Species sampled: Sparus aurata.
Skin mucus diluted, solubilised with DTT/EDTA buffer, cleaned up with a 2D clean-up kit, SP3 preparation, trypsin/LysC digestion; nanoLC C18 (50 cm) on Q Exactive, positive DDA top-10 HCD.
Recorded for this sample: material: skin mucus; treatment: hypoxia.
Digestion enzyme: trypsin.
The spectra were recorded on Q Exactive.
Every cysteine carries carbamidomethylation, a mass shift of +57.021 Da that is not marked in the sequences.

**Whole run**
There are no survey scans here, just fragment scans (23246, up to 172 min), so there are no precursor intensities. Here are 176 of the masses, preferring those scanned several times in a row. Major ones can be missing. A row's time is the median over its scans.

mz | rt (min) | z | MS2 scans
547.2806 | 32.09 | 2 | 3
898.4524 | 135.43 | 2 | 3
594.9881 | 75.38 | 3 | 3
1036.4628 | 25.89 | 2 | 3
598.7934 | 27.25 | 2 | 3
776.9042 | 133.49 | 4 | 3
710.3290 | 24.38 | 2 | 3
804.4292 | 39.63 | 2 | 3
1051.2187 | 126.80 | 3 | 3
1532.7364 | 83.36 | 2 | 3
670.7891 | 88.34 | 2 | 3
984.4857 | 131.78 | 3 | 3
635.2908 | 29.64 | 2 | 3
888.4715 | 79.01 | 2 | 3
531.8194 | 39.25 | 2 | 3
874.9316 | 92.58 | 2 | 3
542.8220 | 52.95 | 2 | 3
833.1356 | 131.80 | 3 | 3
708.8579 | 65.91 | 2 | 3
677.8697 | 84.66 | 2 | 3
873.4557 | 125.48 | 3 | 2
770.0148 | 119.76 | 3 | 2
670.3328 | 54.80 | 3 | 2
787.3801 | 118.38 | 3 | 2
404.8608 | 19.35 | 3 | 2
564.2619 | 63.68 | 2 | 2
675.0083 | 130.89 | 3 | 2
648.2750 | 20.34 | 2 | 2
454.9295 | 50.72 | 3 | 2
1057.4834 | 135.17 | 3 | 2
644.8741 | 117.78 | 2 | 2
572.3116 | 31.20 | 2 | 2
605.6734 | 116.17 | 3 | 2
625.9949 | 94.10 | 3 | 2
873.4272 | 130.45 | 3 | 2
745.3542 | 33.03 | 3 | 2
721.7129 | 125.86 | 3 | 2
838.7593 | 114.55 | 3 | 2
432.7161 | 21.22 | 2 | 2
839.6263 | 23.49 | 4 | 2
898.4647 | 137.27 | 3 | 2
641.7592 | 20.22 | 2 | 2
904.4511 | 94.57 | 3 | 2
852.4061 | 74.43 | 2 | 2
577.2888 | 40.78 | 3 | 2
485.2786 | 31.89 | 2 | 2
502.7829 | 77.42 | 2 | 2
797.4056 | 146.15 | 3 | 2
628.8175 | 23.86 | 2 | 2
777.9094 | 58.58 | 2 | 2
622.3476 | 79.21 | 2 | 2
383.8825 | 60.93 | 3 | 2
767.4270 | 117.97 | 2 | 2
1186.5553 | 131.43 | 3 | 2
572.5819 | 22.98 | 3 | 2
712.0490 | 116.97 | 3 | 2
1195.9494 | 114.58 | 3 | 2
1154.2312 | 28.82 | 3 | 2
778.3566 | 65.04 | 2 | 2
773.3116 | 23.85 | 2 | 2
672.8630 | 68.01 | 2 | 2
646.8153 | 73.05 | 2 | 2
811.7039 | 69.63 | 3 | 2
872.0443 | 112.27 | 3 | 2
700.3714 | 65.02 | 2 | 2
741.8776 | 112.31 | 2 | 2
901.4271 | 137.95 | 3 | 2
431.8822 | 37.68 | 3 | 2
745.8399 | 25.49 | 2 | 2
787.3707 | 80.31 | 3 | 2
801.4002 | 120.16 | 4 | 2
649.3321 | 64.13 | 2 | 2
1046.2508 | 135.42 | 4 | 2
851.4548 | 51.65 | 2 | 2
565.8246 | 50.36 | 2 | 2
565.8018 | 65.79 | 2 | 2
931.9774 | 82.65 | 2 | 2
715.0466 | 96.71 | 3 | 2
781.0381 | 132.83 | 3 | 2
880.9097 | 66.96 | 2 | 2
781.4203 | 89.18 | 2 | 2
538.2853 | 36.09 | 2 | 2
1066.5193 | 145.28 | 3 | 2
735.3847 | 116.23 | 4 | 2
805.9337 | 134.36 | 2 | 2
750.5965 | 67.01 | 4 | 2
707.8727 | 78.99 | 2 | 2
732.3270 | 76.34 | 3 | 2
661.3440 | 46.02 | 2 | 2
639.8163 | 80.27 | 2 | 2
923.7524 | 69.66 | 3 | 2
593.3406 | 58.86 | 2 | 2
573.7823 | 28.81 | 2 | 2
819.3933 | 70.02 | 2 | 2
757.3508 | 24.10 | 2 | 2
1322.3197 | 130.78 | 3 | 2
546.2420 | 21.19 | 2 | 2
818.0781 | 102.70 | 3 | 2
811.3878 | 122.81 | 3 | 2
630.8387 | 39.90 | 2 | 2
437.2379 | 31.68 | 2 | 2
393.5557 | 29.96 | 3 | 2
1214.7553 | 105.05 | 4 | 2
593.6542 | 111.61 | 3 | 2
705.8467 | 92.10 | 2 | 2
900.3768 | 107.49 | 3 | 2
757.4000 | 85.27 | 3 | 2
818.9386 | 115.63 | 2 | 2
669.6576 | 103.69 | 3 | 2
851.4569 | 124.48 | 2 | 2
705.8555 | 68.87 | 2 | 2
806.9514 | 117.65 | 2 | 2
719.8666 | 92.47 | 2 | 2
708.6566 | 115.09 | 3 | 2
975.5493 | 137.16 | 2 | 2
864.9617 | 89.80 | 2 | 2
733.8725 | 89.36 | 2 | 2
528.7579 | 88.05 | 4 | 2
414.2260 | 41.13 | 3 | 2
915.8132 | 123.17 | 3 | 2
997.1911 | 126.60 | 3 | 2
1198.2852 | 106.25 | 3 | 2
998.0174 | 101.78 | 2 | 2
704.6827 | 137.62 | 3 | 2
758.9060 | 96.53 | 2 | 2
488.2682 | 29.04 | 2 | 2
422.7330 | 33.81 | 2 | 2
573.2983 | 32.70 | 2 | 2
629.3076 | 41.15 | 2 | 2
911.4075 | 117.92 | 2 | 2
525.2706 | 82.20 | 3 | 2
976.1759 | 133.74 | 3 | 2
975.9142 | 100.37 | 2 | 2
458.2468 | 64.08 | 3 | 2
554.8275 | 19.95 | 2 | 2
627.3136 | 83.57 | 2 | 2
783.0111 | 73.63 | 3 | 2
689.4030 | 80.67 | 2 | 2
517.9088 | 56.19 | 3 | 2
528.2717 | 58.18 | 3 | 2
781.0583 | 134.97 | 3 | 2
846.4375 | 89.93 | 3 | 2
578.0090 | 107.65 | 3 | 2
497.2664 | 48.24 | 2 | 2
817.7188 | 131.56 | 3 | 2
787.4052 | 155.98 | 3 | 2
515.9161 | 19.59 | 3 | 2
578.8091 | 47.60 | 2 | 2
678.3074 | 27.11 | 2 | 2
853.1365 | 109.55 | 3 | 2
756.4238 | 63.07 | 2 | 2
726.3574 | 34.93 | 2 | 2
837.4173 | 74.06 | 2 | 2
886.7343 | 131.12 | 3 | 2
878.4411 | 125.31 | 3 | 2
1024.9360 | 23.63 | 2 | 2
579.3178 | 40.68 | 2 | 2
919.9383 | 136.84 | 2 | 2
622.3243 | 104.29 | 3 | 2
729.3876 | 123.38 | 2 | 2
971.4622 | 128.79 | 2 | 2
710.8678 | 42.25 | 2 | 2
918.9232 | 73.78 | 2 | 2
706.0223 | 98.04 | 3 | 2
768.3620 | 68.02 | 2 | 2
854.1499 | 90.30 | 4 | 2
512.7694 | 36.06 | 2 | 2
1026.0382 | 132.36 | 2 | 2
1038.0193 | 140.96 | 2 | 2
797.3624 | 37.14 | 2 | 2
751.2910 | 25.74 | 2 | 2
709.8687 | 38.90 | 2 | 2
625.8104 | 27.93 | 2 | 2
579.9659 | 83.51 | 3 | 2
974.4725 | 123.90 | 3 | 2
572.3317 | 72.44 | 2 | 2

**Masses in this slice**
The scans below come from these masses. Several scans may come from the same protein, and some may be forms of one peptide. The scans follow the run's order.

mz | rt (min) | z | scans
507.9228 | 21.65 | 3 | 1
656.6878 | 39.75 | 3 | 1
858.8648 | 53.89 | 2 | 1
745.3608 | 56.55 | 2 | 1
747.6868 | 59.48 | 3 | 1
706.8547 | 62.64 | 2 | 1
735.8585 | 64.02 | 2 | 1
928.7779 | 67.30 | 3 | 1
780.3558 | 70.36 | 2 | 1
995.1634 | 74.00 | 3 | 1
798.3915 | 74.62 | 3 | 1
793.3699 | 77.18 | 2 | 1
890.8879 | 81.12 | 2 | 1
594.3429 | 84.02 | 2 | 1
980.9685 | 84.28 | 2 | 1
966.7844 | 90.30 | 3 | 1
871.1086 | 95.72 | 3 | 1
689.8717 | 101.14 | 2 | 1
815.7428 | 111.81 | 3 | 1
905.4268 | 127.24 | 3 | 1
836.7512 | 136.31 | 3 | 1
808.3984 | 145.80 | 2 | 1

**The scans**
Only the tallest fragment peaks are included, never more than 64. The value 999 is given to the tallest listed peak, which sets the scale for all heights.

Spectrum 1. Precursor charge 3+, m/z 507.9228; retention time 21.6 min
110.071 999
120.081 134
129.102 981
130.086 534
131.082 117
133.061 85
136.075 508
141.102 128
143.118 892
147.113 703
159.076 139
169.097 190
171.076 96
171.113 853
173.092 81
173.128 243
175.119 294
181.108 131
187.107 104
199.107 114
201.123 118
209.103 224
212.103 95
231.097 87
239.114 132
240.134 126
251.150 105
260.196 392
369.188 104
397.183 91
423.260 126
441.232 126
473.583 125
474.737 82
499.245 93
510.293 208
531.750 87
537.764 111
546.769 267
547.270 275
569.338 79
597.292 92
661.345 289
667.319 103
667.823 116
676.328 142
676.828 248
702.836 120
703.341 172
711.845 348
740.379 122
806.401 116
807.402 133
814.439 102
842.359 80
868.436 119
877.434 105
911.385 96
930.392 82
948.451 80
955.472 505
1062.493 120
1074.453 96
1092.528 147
Matched peaks:
mz,ion
147.113,y1 +K
260.196,y2 +L
423.260,y3 +Y
510.293,y4 +S
740.379,y6 +TE
868.436,y7 +Q
955.472,y8 +S
1092.528,y9 +H
546.769,y9²⁺
597.292,y10²⁺ +T
676.328,y12²⁺ +SA
711.845,y13²⁺ +A
171.113,b2 +VA
129.102,y1-H2O
130.086,y1-NH3
537.764,y9-H2O²⁺
667.319,y12-H2O²⁺
702.836,y13-H2O²⁺
240.134,b3-H2O
143.118,a2
131.082,internal-AS-CO
159.076,internal-AS
173.092,internal-AT
231.097,internal-TE
239.114,internal-TH
397.183,internal-SATH
110.071,immonium H
136.075,immonium Y
547.270,y9²⁺ 13C
667.823,y12-H2O²⁺ 13C
703.341,y13-H2O²⁺ 13C
First choice: VASATHSQTESYLK (confident)
From: Pre-mRNA-splicing factor 18 (PRPF18, A0A671Y6Q3)

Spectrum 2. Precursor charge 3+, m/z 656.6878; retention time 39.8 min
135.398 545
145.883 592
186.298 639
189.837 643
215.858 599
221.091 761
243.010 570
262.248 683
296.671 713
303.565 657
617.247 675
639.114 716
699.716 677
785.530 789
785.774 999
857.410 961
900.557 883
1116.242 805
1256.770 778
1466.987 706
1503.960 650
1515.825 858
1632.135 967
Matched peaks:
mz,ion
785.530,y7
900.557,y8 +D
857.410,b8
First choice: AISREDANNPDILANVKK (tentative)
From: RRM domain-containing protein (A0A671Y6Y4), if the peptide is right

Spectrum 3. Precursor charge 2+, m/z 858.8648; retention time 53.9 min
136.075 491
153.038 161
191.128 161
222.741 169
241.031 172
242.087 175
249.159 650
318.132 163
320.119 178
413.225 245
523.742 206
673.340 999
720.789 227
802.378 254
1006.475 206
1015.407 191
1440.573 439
Matched peaks:
mz,ion
413.225,y3 +HTR
673.340,y5 +PY
802.378,y6 +E
1006.475,y8 +GF
1440.573,y12
720.789,y12²⁺
249.159,a2
136.075,immonium Y
First choice: YIGGCCGFEPYHTR (fairly confident)
From: Betaine-homocysteine methyltransferase (LOC115592654, A0A671VFF0)

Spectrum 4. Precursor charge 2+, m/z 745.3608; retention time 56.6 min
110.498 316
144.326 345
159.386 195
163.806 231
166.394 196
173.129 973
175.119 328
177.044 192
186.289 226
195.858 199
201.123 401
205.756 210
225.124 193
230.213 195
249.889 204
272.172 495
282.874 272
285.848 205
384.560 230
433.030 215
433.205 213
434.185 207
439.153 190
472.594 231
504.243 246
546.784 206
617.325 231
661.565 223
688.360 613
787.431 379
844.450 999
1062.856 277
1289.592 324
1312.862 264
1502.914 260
Matched peaks:
mz,ion
175.119,y1 +R
433.205,y3 +EE
504.243,y4 +A
617.325,y5 +L
688.360,y6 +A
787.431,y7 +V
844.450,y8 +G
1289.592,y12
201.123,b2 +SL
173.129,a2
First choice: SLDSNEGVALAEER (confident)
From: BCL2 like 13 (bcl2l13, A0A671UDI9)

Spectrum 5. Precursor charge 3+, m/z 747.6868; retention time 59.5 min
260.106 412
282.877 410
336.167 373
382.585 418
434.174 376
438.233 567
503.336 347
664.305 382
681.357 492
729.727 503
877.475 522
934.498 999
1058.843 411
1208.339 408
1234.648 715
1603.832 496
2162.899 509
Matched peaks:
mz,ion
438.233,y3 +YQK
681.357,y6 +GSV
877.475,y8 +PV
934.498,y9 +G
First choice: ESSSRFQDSGPQ[Deamidated]GPVGSVYQK (doubtful); else ESSSRFQ[Deamidated]DSGPQGPVGSVYQK (doubtful); else ESSSRFQDSGPQGPVGSVYQK via the M+1 peak (doubtful)
From: Drebrin-like b (DBNL, A0A671YCF7), if the peptide is right

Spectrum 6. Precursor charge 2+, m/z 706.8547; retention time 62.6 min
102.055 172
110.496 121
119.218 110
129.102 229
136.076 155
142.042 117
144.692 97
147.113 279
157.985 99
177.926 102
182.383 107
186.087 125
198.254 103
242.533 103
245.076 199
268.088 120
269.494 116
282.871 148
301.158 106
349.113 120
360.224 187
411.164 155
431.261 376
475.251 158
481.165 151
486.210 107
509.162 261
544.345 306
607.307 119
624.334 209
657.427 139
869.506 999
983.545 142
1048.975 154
Matched peaks:
mz,ion
147.113,y1 +K
360.224,y3 +NV
431.261,y4 +A
544.345,y5 +L
657.427,y6 +I
869.506,y8 +PD
983.545,y9 +N
245.076,b2 +ED
129.102,y1-H2O
102.055,a1
186.087,internal-AN
624.334,internal-PDILAN
First choice: EDANNPDILANVK (confident)
From: RRM domain-containing protein (A0A671Y6Y4)

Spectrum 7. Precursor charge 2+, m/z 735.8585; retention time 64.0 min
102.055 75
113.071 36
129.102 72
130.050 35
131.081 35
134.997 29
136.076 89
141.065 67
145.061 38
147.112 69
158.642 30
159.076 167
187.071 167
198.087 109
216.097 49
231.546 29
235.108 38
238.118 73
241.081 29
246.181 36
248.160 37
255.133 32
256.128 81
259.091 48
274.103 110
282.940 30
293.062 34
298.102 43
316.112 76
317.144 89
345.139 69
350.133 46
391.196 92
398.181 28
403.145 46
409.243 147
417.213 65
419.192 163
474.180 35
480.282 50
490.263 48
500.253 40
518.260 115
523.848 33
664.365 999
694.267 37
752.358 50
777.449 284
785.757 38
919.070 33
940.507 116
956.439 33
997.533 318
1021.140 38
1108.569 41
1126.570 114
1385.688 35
Matched peaks:
mz,ion
147.112,y1 +K
246.181,y2 +V
409.243,y3 +Y
480.282,y4 +A
664.365,y6 +PS
777.449,y7 +I
940.507,y8 +Y
997.533,y9 +G
1126.570,y10 +E
159.076,b2 +AS
216.097,b3 +G
345.139,b4 +E
474.180,b5 +E
694.267,b7 +GY
129.102,y1-H2O
490.263,y9-H2O²⁺
1108.569,y10-H2O
141.065,b2-H2O
198.087,b3-H2O
131.081,a2
317.144,a4
145.061,internal-SG
187.071,internal-GE
235.108,internal-AY
238.118,internal-PSA-H2O
241.081,internal-EE-H2O
256.128,internal-PSA
259.091,internal-EE
274.103,internal-SGE
298.102,internal-GEE-H2O
316.112,internal-GEE
350.133,internal-EGY
403.145,internal-SGEE
419.192,internal-PSAY
518.260,internal-PSAYV
102.055,immonium E
136.076,immonium Y
First choice: ASGEEGYIPSAYVK (confident)
From: Thyroid hormone receptor interactor 10 (TRIP10, A0A671TZK2)

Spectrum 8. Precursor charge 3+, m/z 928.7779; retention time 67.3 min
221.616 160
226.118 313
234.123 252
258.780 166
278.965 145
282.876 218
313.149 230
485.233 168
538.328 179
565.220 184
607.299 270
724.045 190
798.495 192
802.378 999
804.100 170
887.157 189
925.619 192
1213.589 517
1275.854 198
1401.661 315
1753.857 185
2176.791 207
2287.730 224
Matched peaks: no assignments
First choice: unknown

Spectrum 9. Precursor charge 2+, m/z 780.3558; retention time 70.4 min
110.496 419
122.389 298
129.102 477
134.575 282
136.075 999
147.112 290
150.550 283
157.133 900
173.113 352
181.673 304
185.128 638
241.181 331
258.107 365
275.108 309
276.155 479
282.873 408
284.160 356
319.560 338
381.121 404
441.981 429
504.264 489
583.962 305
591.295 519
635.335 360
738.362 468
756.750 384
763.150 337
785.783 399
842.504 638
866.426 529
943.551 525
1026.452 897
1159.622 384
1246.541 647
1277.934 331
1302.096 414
Matched peaks:
mz,ion
147.112,y1 +K
276.155,y2 +E
504.264,y4 +DI
591.295,y5 +S
738.362,y6 +F
866.426,y7 +Q
1026.452,y8 +C
1246.541,y10 +GY
185.128,b2 +LA
129.102,y1-H2O
157.133,a2
258.107,internal-AEG
381.121,internal-GYC
136.075,immonium Y
First choice: LAEGYCQFSDIEK (confident)
From: Thyroid hormone receptor interactor 10 (TRIP10, A0A671TZK2)

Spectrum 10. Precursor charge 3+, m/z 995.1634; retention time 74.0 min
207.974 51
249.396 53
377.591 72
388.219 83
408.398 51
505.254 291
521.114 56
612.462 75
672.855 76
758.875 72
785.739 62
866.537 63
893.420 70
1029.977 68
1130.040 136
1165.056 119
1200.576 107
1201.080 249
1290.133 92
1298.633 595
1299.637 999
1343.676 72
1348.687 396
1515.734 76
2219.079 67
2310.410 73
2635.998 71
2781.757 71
Matched peaks:
mz,ion
505.254,y4
1343.676,y12
1515.734,y14 +GD
1165.056,y22²⁺
1200.576,y23²⁺ +A
1298.633,y25²⁺ +PV
388.219,b4
1201.080,y23²⁺ 13C
First choice: TTGKPVAASLCIGPDGDLNRVSPGDCAVR (tentative)
From: Betaine-homocysteine methyltransferase (LOC115592654, A0A671VFF0), if the peptide is right

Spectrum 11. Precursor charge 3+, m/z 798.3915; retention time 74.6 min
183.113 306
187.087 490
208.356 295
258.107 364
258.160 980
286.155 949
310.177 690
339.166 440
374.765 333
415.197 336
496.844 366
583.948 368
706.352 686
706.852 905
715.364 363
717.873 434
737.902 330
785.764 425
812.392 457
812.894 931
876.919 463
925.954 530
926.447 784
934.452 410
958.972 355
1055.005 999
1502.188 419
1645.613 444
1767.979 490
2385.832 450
Matched peaks:
mz,ion
310.177,y2 +YK
926.447,y8
706.352,y12²⁺
812.392,y14²⁺ +PD
925.954,y16²⁺ +VQ
286.155,b2 +VW
415.197,b3 +E
258.160,a2
706.852,y12²⁺ 13C
First choice: VWEQVQPDLRTDGQCVATYK (fairly confident)
From: Aminoacyl tRNA synthetase complex interacting multifunctional protein 1a (AIMP1, A0A671WZG6)

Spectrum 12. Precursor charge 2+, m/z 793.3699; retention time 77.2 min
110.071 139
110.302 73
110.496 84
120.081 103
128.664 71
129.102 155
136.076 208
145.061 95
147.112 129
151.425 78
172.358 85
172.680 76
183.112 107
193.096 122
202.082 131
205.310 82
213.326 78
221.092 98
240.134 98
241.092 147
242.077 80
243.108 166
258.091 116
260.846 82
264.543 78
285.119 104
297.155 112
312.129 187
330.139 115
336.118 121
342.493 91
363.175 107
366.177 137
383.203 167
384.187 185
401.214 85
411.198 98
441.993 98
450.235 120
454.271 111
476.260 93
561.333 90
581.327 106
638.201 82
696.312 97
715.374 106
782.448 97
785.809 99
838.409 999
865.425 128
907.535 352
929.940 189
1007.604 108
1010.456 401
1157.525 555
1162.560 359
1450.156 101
Matched peaks:
mz,ion
147.112,y1 +K
581.327,y5
838.409,y7 +PC
1010.456,y9 +GD
1157.525,y10 +F
243.108,b3 +AGN
330.139,b4 +S
129.102,y1-H2O
450.235,y4-H2O
312.129,b4-H2O
411.198,b5-H2O
120.081,immonium F
136.076,immonium Y
First choice: AGNSVFGDPCLGTYK (confident)
From: SUEL-type lectin domain-containing protein (LOC115584335, A0A671U3B8)

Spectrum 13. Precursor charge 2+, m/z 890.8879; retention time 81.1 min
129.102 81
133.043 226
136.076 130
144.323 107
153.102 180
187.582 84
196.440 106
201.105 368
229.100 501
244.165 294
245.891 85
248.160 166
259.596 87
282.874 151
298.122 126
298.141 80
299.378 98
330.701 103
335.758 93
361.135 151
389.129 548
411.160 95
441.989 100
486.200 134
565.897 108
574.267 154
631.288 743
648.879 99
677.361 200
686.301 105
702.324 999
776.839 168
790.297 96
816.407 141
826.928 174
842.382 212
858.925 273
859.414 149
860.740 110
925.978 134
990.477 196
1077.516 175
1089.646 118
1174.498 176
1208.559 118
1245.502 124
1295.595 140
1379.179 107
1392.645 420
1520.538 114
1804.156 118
Matched peaks:
mz,ion
248.160,y2 +TK
677.361,y6
1077.516,y10
1208.559,y11 +M
1295.595,y12 +S
1392.645,y13 +P
776.839,y14²⁺ +C
229.100,b2 +PM
389.129,b3 +C
129.102,y1-H2O
201.105,a2
361.135,a3
486.200,internal-PDSW
133.043,immonium C(cam)
First choice: PMCPSMSTPDSWGVTK (confident)
From: Betaine-homocysteine methyltransferase (LOC115592654, A0A671VFF0)

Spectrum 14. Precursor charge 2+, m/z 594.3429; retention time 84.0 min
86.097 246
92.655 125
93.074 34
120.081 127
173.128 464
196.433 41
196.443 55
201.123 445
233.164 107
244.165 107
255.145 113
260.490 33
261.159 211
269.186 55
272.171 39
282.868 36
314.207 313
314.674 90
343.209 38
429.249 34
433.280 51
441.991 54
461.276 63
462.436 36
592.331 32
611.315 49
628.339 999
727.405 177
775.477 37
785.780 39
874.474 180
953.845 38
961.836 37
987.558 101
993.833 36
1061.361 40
Matched peaks:
mz,ion
272.171,y2 +PR
343.209,y3 +A
628.339,y6 +PTS
314.674,y6²⁺
727.405,y7 +V
874.474,y8 +F
987.558,y9 +L
201.123,b2 +SI
314.207,b3 +L
461.276,b4 +F
255.145,y2-NH3
611.315,y6-NH3
173.128,a2
433.280,a4
233.164,internal-LF-CO
261.159,internal-LF
86.097,immonium L/I
120.081,immonium F
First choice: SILFVPTSAPR (confident)
From: Endoplasmin (HSP90B1, A0A671XH81)

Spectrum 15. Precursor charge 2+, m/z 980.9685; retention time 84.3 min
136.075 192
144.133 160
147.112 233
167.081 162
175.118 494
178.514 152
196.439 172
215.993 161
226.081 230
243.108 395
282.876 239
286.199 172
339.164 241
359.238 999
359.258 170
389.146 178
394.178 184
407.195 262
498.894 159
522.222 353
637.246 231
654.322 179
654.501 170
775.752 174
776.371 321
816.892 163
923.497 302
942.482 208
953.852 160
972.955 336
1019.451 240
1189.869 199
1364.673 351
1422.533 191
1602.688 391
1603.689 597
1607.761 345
Matched peaks:
mz,ion
175.118,y1 +R
359.238,y3 +LA
776.371,y7
1019.451,y9 +NE
942.482,b8
1602.688,b14
389.146,internal-CDL
1603.689,b14 13C
First choice: [Gln->pyro-Glu]-QRFTGQQINEAACDLAR (fairly confident)
From: Betaine-homocysteine methyltransferase (LOC115592654, A0A671VFF0)

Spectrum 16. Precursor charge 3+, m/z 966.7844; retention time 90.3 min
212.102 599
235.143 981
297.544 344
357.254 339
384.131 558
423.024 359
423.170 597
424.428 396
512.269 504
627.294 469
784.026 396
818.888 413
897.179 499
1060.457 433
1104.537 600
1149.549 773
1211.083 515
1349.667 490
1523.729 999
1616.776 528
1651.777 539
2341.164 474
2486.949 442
Matched peaks:
mz,ion
512.269,y4
627.294,y5 +D
1149.549,y10
1349.667,y12 +SL
1523.729,y14 +SS
1651.777,y15 +Q
1104.537,y20²⁺
423.170,b3 +VYC
235.143,a2
212.102,internal-PN
First choice: VYCGPNPSCLVQSSSLSNAHIDYTTK (fairly confident)
From: Host cell factor 1 (hcfc1a, A0A671W5X0)

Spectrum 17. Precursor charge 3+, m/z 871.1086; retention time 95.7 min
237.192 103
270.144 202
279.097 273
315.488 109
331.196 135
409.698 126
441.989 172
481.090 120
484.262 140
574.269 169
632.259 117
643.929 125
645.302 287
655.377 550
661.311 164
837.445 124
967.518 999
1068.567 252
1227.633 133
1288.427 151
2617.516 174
Matched peaks:
mz,ion
331.196,y3 +SPK
655.377,y6 +PLN
967.518,y9 +PSQ
484.262,y9²⁺
1068.567,y10 +T
279.097,b2 +YD
661.311,b6
270.144,internal-PAT
First choice: YDIPATPAAASPVMSATPSQPLNSPK (tentative)
From: Host cell factor 1 (hcfc1a, A0A671W5X0), if the peptide is right

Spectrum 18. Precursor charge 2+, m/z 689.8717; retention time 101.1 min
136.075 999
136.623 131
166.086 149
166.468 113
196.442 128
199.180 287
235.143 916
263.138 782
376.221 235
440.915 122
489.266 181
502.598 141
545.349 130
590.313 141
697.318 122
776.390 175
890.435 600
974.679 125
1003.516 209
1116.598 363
Matched peaks:
mz,ion
489.266,y5
590.313,y6 +T
776.390,y7 +W
890.435,y8 +N
1003.516,y9 +I
1116.598,y10 +L
263.138,b2 +YV
376.221,b3 +L
235.143,a2
136.075,immonium Y
First choice: YVLINWTGEGVK (confident)
From: Drebrin-like b (DBNL, A0A671YCF7)

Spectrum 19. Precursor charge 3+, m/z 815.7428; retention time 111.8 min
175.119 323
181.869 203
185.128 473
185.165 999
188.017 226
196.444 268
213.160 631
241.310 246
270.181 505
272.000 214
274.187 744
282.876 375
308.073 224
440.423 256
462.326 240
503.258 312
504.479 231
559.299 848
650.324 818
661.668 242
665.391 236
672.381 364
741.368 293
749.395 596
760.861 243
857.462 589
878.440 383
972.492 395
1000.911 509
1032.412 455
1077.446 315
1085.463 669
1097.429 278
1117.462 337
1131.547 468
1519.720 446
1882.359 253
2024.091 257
Matched peaks: no assignments
First choice: not identified

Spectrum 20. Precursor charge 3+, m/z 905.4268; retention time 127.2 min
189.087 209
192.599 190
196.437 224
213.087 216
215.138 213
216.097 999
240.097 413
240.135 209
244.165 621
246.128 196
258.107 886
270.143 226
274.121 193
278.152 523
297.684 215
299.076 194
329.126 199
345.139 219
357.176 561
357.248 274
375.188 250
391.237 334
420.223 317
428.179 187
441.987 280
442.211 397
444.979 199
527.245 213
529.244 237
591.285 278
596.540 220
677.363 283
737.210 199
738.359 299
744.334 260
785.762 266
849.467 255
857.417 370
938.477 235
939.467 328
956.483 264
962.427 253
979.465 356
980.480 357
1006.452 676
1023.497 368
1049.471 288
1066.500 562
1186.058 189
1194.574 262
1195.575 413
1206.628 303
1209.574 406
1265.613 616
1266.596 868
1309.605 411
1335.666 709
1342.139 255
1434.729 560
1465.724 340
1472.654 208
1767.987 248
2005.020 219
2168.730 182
Matched peaks:
mz,ion
278.152,y2 +MK
391.237,y3 +I
677.363,y5 +ER[Deamidated]
979.465,y8 +GNM
1066.500,y9 +S
1309.605,y11 +GW
1472.654,y12 +Y
215.138,b2 +LT
744.334,b7
857.417,b8 +L
956.483,b9 +V
1049.471,y9-NH3
938.477,b9-H2O
939.467,b9-NH3
329.126,internal-PCA
442.211,internal-PCAL
First choice: LTNSPCALVASQYGWSGNMER[Deamidated]IMK (tentative)
From: Endoplasmin (HSP90B1, A0A671XH81), if the peptide is right

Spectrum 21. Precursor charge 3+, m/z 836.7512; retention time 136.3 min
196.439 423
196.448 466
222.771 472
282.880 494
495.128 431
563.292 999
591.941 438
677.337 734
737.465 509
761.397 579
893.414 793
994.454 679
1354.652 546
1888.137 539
Matched peaks:
mz,ion
563.292,y4
677.337,y5 +N
893.414,y7 +SE
994.454,y8 +T
761.397,b6
First choice: LFQQLMPLAQACLTSENPYQR (fairly confident)
From: Importin 4 (IPO4, A0A671VLU9)

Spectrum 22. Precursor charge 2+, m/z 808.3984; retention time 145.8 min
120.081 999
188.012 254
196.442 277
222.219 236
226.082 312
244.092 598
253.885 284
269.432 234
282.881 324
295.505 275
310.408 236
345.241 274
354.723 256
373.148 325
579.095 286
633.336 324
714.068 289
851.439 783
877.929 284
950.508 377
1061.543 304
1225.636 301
Matched peaks:
mz,ion
633.336,y5
851.439,y7 +FA
950.508,y8 +V
1225.636,y10 +FQ
244.092,b2 +EN
1061.543,y9-NH3
226.082,b2-H2O
373.148,b3-H2O
120.081,immonium F
First choice: ENFFQVFAPVFDR (fairly confident)
From: DnaJ homolog subfamily C member 2 (DNAJC2, A0A671YCL6)

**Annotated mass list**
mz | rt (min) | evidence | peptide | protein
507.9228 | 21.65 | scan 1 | VASATHSQTESYLK | PRPF18
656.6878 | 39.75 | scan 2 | AISREDANNPDILANVKK (uncertain) | RRM domain-containing protein (A0A671Y6Y4), if the peptide is right
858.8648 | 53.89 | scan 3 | YIGGCCGFEPYHTR | Betaine-homocysteine methyltransferase (A0A671VFF0)
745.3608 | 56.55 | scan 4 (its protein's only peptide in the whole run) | SLDSNEGVALAEER | bcl2l13 (rests on one peptide)
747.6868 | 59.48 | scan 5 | ESSSRFQDSGPQ[Deamidated]GPVGSVYQK (only a guess) | DBNL, if the peptide is right
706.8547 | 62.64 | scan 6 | EDANNPDILANVK | RRM domain-containing protein (A0A671Y6Y4)
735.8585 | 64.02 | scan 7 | ASGEEGYIPSAYVK | TRIP10
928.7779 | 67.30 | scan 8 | unknown | -
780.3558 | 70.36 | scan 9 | LAEGYCQFSDIEK | TRIP10
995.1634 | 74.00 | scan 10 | TTGKPVAASLCIGPDGDLNRVSPGDCAVR (uncertain) | Betaine-homocysteine methyltransferase (A0A671VFF0), if the peptide is right
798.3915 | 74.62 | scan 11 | VWEQVQPDLRTDGQCVATYK | AIMP1
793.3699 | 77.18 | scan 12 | AGNSVFGDPCLGTYK | SUEL-type lectin domain-containing protein (A0A671U3B8)
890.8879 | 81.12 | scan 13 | PMCPSMSTPDSWGVTK | Betaine-homocysteine methyltransferase (A0A671VFF0)
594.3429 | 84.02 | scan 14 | SILFVPTSAPR | HSP90B1
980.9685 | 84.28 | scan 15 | [Gln->pyro-Glu]-QRFTGQQINEAACDLAR | Betaine-homocysteine methyltransferase (A0A671VFF0)
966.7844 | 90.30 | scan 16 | VYCGPNPSCLVQSSSLSNAHIDYTTK | hcfc1a
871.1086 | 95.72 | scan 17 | YDIPATPAAASPVMSATPSQPLNSPK (uncertain) | hcfc1a, if the peptide is right
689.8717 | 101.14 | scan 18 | YVLINWTGEGVK | DBNL
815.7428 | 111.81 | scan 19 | unknown | -
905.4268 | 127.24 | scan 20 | LTNSPCALVASQYGWSGNMER[Deamidated]IMK (only a guess) | HSP90B1, if the peptide is right
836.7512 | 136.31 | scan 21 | LFQQLMPLAQACLTSENPYQR | IPO4
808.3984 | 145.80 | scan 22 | ENFFQVFAPVFDR | DNAJC2

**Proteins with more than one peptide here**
- Scans 3, 13 and 15: 3 peptides of Betaine-homocysteine methyltransferase (LOC115592654, A0A671VFF0). These scans cover residues 127-143, 330-343 and 397-412 of its 440 residues. Scan 10 may belong here too.
- Scans 7 and 9: 2 peptides of Thyroid hormone receptor interactor 10 (TRIP10, A0A671TZK2). These scans cover residues 238-250 and 562-575 of its 578 residues.